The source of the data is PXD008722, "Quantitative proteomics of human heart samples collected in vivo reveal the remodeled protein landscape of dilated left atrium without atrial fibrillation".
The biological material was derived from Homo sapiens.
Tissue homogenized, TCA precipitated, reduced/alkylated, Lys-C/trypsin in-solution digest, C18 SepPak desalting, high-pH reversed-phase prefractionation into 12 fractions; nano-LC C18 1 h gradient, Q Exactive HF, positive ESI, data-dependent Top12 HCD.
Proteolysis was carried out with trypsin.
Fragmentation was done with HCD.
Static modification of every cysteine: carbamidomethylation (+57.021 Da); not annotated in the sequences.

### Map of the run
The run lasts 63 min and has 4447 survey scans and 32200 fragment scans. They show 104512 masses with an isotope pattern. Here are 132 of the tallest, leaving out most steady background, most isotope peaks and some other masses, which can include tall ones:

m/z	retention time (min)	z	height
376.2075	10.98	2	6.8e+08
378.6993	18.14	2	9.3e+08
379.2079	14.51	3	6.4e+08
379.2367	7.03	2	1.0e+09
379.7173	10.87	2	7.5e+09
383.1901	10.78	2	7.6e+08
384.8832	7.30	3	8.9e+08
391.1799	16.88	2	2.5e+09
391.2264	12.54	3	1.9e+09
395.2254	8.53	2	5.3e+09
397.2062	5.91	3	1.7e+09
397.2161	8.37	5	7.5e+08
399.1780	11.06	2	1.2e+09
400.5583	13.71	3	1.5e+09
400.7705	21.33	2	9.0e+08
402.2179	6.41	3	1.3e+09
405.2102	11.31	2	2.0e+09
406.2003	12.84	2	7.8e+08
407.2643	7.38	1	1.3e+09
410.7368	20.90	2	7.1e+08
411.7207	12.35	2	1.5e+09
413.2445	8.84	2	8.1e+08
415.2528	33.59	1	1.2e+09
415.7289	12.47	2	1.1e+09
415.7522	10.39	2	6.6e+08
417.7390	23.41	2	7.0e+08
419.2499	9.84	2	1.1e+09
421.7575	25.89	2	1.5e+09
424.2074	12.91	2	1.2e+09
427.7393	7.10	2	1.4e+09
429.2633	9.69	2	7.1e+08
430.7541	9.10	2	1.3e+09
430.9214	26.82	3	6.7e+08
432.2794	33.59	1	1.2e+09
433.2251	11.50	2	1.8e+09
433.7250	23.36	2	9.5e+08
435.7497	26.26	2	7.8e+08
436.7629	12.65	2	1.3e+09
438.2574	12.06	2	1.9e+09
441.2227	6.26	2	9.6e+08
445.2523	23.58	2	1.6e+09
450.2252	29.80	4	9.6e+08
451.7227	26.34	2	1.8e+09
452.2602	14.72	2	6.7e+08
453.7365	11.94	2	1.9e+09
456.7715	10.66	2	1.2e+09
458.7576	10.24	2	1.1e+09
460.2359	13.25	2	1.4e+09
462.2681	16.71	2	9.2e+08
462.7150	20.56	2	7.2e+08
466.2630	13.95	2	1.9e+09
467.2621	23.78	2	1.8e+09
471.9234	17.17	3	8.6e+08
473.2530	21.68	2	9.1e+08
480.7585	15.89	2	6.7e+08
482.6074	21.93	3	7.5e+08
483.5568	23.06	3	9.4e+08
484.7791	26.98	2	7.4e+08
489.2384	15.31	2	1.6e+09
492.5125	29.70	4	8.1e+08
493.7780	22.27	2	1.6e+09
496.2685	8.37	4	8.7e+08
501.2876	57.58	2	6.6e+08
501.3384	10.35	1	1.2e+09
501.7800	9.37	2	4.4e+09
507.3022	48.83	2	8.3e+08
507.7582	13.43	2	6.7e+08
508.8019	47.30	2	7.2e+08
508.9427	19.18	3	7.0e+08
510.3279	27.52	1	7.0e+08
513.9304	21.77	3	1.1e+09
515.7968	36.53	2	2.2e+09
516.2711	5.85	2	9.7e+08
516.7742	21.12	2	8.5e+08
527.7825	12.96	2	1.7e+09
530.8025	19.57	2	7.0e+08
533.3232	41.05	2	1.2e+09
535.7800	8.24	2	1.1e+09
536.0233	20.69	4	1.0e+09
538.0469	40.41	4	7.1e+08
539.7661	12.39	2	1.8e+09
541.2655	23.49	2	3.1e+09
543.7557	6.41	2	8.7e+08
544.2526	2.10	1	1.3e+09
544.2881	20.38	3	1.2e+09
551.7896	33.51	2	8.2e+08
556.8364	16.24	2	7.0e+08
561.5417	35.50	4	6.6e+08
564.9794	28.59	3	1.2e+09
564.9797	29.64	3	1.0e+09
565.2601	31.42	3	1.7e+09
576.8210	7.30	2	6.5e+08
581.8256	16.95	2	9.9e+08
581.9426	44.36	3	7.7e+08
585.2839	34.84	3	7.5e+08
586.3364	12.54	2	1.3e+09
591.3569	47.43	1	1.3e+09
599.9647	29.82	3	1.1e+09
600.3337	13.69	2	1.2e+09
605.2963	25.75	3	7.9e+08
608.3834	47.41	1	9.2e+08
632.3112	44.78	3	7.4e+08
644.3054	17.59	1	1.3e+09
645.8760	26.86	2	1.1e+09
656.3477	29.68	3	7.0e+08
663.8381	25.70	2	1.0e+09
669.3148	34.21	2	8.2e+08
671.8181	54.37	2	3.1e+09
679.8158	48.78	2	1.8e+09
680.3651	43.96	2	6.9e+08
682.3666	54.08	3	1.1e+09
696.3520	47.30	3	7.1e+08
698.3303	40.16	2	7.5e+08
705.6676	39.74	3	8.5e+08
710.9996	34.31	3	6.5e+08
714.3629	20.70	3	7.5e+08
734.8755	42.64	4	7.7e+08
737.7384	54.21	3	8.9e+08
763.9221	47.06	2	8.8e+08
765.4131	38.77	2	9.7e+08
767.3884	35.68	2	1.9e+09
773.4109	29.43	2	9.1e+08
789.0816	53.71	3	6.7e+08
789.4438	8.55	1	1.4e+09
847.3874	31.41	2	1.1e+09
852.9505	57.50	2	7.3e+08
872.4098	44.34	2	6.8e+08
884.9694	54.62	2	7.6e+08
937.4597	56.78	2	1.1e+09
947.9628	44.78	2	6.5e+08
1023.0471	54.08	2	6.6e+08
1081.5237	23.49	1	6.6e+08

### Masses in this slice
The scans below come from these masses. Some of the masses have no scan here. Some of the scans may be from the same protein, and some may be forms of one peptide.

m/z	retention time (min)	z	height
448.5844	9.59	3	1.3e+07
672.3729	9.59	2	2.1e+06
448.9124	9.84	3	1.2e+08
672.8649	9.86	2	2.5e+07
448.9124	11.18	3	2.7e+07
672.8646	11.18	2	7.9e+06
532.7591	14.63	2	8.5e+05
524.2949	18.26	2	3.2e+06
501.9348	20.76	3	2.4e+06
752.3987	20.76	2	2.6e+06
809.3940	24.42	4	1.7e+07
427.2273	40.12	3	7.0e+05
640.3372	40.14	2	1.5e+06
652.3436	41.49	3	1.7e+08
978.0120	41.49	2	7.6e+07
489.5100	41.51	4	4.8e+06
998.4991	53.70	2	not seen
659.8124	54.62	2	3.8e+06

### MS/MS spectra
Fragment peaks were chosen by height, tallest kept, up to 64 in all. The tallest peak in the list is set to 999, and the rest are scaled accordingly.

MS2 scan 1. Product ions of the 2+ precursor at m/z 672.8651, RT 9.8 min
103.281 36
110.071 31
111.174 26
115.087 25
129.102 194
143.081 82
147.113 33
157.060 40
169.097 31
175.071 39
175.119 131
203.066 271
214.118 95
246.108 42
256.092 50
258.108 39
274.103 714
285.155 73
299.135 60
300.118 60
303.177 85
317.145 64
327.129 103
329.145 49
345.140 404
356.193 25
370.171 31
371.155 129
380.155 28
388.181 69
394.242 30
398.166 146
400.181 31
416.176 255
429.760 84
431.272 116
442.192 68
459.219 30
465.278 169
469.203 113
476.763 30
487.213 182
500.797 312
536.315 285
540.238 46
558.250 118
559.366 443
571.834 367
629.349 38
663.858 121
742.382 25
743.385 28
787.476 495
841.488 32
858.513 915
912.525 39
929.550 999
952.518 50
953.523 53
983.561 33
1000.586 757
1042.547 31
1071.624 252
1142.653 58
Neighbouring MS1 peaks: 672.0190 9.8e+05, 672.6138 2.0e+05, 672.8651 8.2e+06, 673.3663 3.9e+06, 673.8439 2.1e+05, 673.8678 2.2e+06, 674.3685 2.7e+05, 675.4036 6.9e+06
First choice: SN(+0.98)AAAAALDKKQR, 0.99
Assignments: internal-AA-CO 115.09, internal-AA 143.08, a2+ 175.07, y1+ 175.12, b2+ 203.07, internal-AAA 214.12, a3+ 246.11, b3-H2O+ 256.09, internal-N(+0.98)AA 258.11, b3+ 274.10, internal-AAAA 285.16, y2+ 303.18, a4+ 317.15, b4-H2O+ 327.13, internal-N(+0.98)AAA 329.15, b4+ 345.14, a5+ 388.18, y6++ 394.24, b5-H2O+ 398.17, b5+ 416.18, y7++ 429.76, y3+ 431.27, a6+ 459.22, y8++ 465.28, b6-H2O+ 469.20, b6+ 487.21, y9++ 500.80, y10++ 536.32, b7-H2O+ 540.24, b7+ 558.25, y4+ 559.37, y11++ 571.83, y12++ 629.35, parent-H2O++ 663.86, y6+ 787.48, y7-NH3+ 841.49, y7+ 858.51, y8-NH3+ 912.53, y8+ 929.55, y9-NH3+ 983.56, y9+ 1000.59, b11+ 1042.55, y10+ 1071.62, y11+ 1142.65

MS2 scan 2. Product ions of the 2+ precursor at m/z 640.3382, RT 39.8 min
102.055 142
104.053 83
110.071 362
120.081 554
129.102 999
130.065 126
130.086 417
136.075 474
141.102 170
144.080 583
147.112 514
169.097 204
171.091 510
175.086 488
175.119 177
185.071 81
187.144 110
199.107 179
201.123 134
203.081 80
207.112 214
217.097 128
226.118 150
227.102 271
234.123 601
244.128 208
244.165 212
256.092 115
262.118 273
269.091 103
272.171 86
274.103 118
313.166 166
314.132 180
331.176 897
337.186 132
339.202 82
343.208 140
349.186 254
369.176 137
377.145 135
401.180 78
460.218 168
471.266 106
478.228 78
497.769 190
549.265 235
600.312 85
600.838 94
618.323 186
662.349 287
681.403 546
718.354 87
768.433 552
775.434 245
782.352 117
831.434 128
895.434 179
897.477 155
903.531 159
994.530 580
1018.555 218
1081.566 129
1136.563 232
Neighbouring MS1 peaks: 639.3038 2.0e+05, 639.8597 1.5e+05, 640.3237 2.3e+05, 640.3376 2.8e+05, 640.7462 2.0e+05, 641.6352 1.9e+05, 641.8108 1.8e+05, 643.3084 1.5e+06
First choice: NFDKILAEW(+15.99)K, 0.90
Assignments: imm. E 102.06, imm. F 120.08, y1-H2O+ 129.10, y1-NH3+ 130.09, y1+ 147.11, a2+ 234.12, b2+ 262.12, y2-H2O+ 331.18, y2+ 349.19, b3+ 377.15, y3-H2O+ 460.22, y3+ 478.23, y4+ 549.27, b5-H2O+ 600.31, b5+ 618.32, y5+ 662.35, y6+ 775.43, y7+ 903.53, y8+ 1018.56

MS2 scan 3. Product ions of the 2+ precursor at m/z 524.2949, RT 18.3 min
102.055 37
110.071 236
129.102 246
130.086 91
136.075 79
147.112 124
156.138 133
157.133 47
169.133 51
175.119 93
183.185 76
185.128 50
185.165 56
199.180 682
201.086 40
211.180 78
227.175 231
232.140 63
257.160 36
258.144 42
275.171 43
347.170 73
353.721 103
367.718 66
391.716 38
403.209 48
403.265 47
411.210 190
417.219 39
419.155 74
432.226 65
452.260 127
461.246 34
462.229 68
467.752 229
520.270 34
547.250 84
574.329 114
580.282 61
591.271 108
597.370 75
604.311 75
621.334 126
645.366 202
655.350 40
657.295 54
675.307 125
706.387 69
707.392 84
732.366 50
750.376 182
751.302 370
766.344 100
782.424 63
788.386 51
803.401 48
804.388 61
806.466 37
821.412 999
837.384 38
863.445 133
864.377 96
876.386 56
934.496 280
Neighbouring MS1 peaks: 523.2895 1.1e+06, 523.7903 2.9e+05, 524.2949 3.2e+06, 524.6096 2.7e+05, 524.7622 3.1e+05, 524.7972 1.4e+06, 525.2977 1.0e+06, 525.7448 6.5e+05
First choice: ILAEW(+31.99)KQK, 0.90
Assignments: imm. E 102.06, y1-H2O+ 129.10, y1-NH3+ 130.09, y1+ 147.11, internal-LA-CO 157.13, internal-LA 185.13, a2+ 199.18, internal-AE 201.09, b2+ 227.18, y2-H2O+ 257.16, y2-NH3+ 258.14, y2+ 275.17, internal-W(+31.99)K 347.17, y3+ 403.27, y6++ 411.21, internal-AEW(+31.99) 419.16, y7++ 467.75, internal-AEW(+31.99)K 547.25, y4-NH3+ 604.31, y4+ 621.33, y5-H2O+ 732.37, y5+ 750.38, y6-H2O+ 803.40, y6-NH3+ 804.39, y6+ 821.41, y7+ 934.50

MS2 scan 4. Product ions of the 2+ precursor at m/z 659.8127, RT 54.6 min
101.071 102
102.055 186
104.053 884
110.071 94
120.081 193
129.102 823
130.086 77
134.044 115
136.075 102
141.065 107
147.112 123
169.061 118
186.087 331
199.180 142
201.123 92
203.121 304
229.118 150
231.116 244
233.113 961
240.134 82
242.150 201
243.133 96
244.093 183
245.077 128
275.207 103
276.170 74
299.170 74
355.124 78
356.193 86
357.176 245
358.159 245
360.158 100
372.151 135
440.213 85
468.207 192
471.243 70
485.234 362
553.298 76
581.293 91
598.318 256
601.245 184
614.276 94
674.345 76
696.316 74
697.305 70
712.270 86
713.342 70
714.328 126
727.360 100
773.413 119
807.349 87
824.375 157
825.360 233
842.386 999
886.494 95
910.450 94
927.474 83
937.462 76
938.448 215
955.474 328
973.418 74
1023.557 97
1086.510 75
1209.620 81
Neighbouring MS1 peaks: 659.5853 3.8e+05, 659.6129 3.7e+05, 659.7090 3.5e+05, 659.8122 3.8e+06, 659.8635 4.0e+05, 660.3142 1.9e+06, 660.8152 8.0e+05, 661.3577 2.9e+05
First choice: LQNEIEDLMVD, 0.99
Assignments: imm. Q 101.07, imm. E 102.06, imm. M 104.05, y1+ 134.04, internal-DL-CO 201.12, internal-MV-CO 203.12, internal-DL 229.12, internal-MV 231.12, y2+ 233.11, b2+ 242.15, internal-EI 243.13, internal-NE 244.09, internal-ED 245.08, b3+ 356.19, internal-NEI 357.18, internal-IED 358.16, internal-DLM 360.16, internal-QNE 372.15, b4-NH3+ 468.21, internal-IEDL 471.24, b4+ 485.23, b5-NH3+ 581.29, b5+ 598.32, b6+ 727.36, b7-H2O+ 824.38, b7-NH3+ 825.36, b7+ 842.39, a8+ 927.47, b8-H2O+ 937.46, b8-NH3+ 938.45, b8+ 955.47, b9+ 1086.51

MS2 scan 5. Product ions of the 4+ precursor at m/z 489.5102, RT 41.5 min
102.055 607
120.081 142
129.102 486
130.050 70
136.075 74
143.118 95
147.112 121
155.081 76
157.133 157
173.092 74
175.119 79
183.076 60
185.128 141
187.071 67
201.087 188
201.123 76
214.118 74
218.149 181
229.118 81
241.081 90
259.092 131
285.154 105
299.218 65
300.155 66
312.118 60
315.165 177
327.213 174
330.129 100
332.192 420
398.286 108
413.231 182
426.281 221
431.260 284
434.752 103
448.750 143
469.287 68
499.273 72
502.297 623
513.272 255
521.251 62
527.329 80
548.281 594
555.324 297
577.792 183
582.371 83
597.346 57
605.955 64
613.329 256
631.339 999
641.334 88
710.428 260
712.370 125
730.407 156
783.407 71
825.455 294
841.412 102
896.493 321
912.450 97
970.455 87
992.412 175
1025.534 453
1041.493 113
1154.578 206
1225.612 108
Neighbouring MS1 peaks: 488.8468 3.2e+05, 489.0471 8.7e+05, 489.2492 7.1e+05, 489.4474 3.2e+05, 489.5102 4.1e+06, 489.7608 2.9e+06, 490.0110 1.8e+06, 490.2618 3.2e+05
First choice: LAQRLQDAEEAVEAVNAK, 0.99
Assignments: imm. E 102.06, y1-H2O+ 129.10, y1+ 147.11, a2+ 157.13, internal-AE-CO 173.09, internal-AE-H2O 183.08, b2+ 185.13, internal-DA 187.07, internal-AE 201.09, y2-NH3+ 201.12, internal-VN 214.12, y2+ 218.15, internal-VE 229.12, internal-EE-H2O 241.08, internal-EE 259.09, internal-AVN 285.15, internal-EAV 300.16, internal-AEE-H2O 312.12, y3-NH3+ 315.17, internal-AEE 330.13, y3+ 332.19, b7++ 413.23, y4+ 431.26, b8++ 448.75, b4+ 469.29, y5+ 502.30, b9++ 513.27, y15+++ 548.28, b10++ 577.79, b5+ 582.37, y6-H2O+ 613.33, y6+ 631.34, b6+ 710.43, y7+ 730.41, b7+ 825.46, b8+ 896.49, b9+ 1025.53, b10+ 1154.58, b11+ 1225.61

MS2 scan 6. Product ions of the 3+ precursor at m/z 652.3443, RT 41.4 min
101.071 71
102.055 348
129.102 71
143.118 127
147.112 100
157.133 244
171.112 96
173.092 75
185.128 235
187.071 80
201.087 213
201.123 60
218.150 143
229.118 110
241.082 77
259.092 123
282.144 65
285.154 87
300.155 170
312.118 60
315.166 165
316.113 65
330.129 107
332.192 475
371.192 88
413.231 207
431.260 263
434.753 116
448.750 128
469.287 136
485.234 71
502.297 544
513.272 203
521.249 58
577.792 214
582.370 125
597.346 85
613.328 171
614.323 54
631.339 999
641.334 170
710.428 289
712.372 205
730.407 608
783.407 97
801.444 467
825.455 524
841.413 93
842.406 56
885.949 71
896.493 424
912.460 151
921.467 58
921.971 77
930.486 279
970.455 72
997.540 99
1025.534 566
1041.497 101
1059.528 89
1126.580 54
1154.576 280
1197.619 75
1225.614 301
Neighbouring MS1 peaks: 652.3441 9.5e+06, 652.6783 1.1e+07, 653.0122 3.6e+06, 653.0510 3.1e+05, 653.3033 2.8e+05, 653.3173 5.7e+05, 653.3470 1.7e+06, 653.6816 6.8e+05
Same neutral mass as scan 5, in a different charge state and at about the same time. Shared peaks include that scan's b11+, y1+, y2+, y3+, y4+, y5+, y6+ and y7+.
First choice: LAQRLQDAEEAVEAVNAK, 0.99
Assignments: imm. Q 101.07, imm. E 102.06, y1-H2O+ 129.10, internal-AV-CO 143.12, y1+ 147.11, a2+ 157.13, internal-AV 171.11, internal-AE-CO 173.09, b2+ 185.13, internal-DA 187.07, internal-AE 201.09, y2-NH3+ 201.12, y2+ 218.15, internal-VE 229.12, internal-EE-H2O 241.08, internal-EE 259.09, internal-EAV-H2O 282.14, internal-AVN 285.15, internal-EAV 300.16, internal-AEE-H2O 312.12, y3-NH3+ 315.17, internal-DAE 316.11, internal-AEE 330.13, y3+ 332.19, internal-AVEA 371.19, b7++ 413.23, y4+ 431.26, b8++ 448.75, b4+ 469.29, y5+ 502.30, b9++ 513.27, b10++ 577.79, b5+ 582.37, y6-H2O+ 613.33, y6+ 631.34, b6+ 710.43, y7+ 730.41, y8+ 801.44, b7+ 825.46, y16++ 885.95, b8+ 896.49, y17-H2O++ 912.46, y17++ 921.47, y17++ 13C 921.97, y9+ 930.49, a9+ 997.54, b9+ 1025.53, y10+ 1059.53, a10+ 1126.58, b10+ 1154.58, a11+ 1197.62, b11+ 1225.61

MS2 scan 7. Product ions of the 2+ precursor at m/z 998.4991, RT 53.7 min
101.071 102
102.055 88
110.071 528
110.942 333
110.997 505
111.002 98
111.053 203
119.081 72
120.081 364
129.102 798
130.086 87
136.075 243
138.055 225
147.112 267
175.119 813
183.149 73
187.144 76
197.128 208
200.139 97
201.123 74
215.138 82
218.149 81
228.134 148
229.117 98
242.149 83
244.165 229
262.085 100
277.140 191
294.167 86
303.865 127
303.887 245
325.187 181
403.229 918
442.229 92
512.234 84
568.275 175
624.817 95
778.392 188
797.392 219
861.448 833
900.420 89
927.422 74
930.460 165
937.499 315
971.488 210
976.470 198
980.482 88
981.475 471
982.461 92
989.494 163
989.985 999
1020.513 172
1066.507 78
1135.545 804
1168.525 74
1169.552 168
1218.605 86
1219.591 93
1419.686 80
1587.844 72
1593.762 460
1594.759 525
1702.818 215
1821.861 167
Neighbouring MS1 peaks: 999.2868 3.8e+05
First choice: HRLQNEIEDLMVDVER, 0.90
Assignments: imm. Q 101.07, imm. E 102.06, imm. H 110.07, y1+ 175.12, internal-DL-CO 201.12, internal-DL 229.12, internal-LQ 242.15, b2-NH3+ 277.14, b2+ 294.17, y3+ 403.23, b9++ 568.28, b10++ 624.82, b6+ 778.39, b13++ 797.39, y7+ 861.45, y8+ 976.47, parent-H2O++ 989.49, parent-NH3++ 989.99, b8+ 1020.51, b9+ 1135.55, y10+ 1218.61, b13+ 1593.76, b13+ 13C 1594.76, y14+ 1702.82, b15+ 1821.86

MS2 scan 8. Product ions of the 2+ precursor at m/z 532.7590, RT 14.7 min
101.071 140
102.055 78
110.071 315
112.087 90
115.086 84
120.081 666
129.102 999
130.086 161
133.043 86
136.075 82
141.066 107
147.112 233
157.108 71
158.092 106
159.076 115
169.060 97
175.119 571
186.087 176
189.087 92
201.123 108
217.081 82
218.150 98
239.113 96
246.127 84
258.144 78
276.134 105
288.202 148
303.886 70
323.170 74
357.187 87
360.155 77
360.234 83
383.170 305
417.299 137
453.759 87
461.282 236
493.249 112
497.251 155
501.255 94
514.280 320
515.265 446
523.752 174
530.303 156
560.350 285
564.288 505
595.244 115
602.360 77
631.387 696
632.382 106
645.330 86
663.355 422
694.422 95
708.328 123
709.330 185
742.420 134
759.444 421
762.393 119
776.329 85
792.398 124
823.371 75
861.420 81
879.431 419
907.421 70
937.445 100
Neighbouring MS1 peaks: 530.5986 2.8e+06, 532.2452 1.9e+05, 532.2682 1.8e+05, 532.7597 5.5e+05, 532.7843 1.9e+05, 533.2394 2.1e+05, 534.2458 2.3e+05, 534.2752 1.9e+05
First choice: ANSEVAQW(+3.99)R, 0.90
Assignments: imm. Q 101.07, imm. E 102.06, imm. R-NH3 112.09, y1-H2O+ 157.11, a2+ 158.09, b2-NH3+ 169.06, y1+ 175.12, b2+ 186.09, y3+ 493.25, parent-H2O++ 523.75, y4+ 564.29, y5+ 663.36, y6+ 792.40, y7-H2O+ 861.42, y7+ 879.43

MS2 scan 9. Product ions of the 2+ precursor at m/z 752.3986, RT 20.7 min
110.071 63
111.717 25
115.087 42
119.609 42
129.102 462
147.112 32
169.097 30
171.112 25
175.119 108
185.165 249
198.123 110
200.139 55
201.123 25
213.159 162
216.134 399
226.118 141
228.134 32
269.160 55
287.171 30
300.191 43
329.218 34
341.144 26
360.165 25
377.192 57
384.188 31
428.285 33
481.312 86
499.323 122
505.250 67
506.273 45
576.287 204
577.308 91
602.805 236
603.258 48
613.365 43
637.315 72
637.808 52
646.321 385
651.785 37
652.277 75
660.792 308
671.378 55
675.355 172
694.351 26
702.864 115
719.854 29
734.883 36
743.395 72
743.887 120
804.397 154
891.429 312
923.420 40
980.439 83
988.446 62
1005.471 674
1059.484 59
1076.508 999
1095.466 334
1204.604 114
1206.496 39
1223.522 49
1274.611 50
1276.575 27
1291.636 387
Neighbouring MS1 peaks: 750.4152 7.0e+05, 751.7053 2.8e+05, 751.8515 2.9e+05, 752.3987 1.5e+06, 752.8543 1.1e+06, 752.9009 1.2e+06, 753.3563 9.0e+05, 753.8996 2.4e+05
First choice: VLSKANSEVAQW(+15.99)R, 0.90
Assignments: internal-VA 171.11, y1+ 175.12, a2+ 185.17, internal-SK-H2O 198.12, internal-KA 200.14, internal-LS 201.12, b2+ 213.16, internal-SK 216.13, internal-SKA-H2O 269.16, internal-SKA 287.17, b3+ 300.19, internal-LSK 329.22, y2-NH3+ 360.17, y2+ 377.19, b4+ 428.29, b5-H2O+ 481.31, b5+ 499.32, y3+ 505.25, y4+ 576.29, y10++ 602.81, b6+ 613.37, y11-H2O++ 637.32, y11-NH3++ 637.81, y11++ 646.32, y5+ 675.36, y12-NH3++ 694.35, y12++ 702.86, parent-H2O++ 743.40, parent-NH3++ 743.89, y6+ 804.40, y7+ 891.43, y8-NH3+ 988.45, y8+ 1005.47, y9-NH3+ 1059.48, y9+ 1076.51, y10+ 1204.60, y11-NH3+ 1274.61, y11+ 1291.64

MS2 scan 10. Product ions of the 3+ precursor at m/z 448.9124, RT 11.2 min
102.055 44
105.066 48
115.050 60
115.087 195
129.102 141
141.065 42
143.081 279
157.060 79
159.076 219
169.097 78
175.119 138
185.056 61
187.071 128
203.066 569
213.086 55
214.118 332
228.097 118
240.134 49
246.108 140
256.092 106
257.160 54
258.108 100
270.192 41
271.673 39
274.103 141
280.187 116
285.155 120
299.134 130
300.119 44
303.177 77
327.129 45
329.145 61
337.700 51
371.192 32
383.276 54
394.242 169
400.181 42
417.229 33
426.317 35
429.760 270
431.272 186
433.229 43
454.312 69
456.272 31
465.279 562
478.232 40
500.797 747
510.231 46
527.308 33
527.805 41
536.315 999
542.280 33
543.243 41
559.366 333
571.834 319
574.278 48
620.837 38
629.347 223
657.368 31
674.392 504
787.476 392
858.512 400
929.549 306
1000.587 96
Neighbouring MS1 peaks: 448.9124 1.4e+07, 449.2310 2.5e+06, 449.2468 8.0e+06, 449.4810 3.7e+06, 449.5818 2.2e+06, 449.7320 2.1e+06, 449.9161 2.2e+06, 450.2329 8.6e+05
Same neutral mass as scan 1, in a different charge state. Recurring here: scan 1's y7++, y8+, y8++, y9+, y9++, y10++, y11++ and y12++.
First choice: SN(+0.98)AAAAALDKKQR, 0.99
Assignments: internal-AA-CO 115.09, internal-AA 143.08, internal-N(+0.98)A-CO 159.08, y1+ 175.12, b2-H2O+ 185.06, internal-N(+0.98)A 187.07, b2+ 203.07, internal-AAA 214.12, a3+ 246.11, b3-H2O+ 256.09, internal-KQ 257.16, internal-N(+0.98)AA 258.11, y4-NH3++ 271.67, b3+ 274.10, y4++ 280.19, internal-AAAA 285.16, y2+ 303.18, b4-H2O+ 327.13, internal-N(+0.98)AAA 329.15, y5++ 337.70, internal-AALD 371.19, y6++ 394.24, y7++ 429.76, y3+ 431.27, y8-H2O++ 456.27, y8++ 465.28, y9++ 500.80, y10-H2O++ 527.31, y10-NH3++ 527.81, y10++ 536.32, y4+ 559.37, y11++ 571.83, y12-NH3++ 620.84, y12++ 629.35, y5-NH3+ 657.37, y5+ 674.39, y6+ 787.48, y7+ 858.51, y8+ 929.55, y9+ 1000.59

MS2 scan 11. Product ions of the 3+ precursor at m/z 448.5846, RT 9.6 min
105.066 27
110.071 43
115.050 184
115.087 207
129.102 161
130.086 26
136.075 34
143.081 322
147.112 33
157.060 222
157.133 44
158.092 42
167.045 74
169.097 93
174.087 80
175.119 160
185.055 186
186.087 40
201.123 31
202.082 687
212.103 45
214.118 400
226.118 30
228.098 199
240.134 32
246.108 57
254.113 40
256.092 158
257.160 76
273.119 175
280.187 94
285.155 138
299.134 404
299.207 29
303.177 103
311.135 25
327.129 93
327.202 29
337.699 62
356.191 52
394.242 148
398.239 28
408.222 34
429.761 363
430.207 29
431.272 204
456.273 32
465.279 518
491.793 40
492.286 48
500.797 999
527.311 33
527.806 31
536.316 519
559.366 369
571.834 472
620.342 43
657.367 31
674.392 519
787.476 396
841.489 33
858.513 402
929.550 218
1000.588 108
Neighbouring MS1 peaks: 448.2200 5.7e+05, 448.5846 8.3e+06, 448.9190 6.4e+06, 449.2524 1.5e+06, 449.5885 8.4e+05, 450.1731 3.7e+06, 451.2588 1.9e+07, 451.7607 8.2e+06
Against scan 10, the neutral mass is about 0.98 Da lighter. The peaks in common include scan 10's y7+, y7++, y8+, y8++, y9+, y9++, y10++ and y11++. Moved by the same mass: that scan's b2+ to 202.08, b3+ to 273.12.
First choice: SNAAAAALDKKQR, 0.99
Assignments: internal-AA-CO 115.09, internal-AA 143.08, y1-NH3+ 158.09, a2+ 174.09, y1+ 175.12, b2-NH3+ 185.06, internal-NA 186.09, b2+ 202.08, internal-AAA 214.12, b3-NH3+ 256.09, internal-KQ 257.16, b3+ 273.12, y4++ 280.19, internal-AAAA 285.16, y2+ 303.18, b4-NH3+ 327.13, internal-AAAL 327.20, y5++ 337.70, y6++ 394.24, y7++ 429.76, y3+ 431.27, y8-H2O++ 456.27, y8++ 465.28, y9-H2O++ 491.79, y9-NH3++ 492.29, y9++ 500.80, y10-H2O++ 527.31, y10-NH3++ 527.81, y10++ 536.32, y4+ 559.37, y11++ 571.83, y12-NH3++ 620.34, y5-NH3+ 657.37, y5+ 674.39, y6+ 787.48, y7-NH3+ 841.49, y7+ 858.51, y8+ 929.55, y9+ 1000.59

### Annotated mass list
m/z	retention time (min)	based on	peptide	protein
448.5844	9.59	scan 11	SNAAAAALDKKQR	MYH6 (or a close relative)
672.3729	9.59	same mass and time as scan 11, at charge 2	SNAAAAALDKKQR	MYH6 (or a close relative)
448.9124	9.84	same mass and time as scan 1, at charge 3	SN(+0.98)AAAAALDKKQR	MYH6 (or a close relative)
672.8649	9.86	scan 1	SN(+0.98)AAAAALDKKQR	MYH6 (or a close relative)
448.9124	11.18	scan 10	SN(+0.98)AAAAALDKKQR	MYH6 (or a close relative)
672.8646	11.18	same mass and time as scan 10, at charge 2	SN(+0.98)AAAAALDKKQR	MYH6 (or a close relative)
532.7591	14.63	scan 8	ANSEVAQW(+3.99)R	MYH6 (or a close relative)
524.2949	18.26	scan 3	ILAEW(+31.99)KQK	MYH6 (or a close relative)
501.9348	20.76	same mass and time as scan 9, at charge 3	VLSKANSEVAQW(+15.99)R	MYH6 (or a close relative)
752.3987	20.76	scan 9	VLSKANSEVAQW(+15.99)R	MYH6 (or a close relative)
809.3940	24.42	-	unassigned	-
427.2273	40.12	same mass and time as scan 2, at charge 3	NFDKILAEW(+15.99)K	MYH6 (or a close relative)
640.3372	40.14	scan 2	NFDKILAEW(+15.99)K	MYH6 (or a close relative)
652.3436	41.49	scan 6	LAQRLQDAEEAVEAVNAK	MYH6
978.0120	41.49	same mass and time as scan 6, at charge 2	LAQRLQDAEEAVEAVNAK	MYH6
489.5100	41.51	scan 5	LAQRLQDAEEAVEAVNAK	MYH6
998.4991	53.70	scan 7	HRLQNEIEDLMVDVER	MYH6 (or a close relative)
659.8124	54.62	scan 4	LQNEIEDLMVD	MYH6 (or a close relative)

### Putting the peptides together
- Scans 1, 2, 3, 4, 5, 6, 7, 8, 9, 10 and 11: 8 peptides of Myosin-6 (MYH6, P13533). These scans cover residues 1362-1374, 1395-1412 and 1421-1461 of its 1939 residues. 7 of the peptides could also come from a close relative.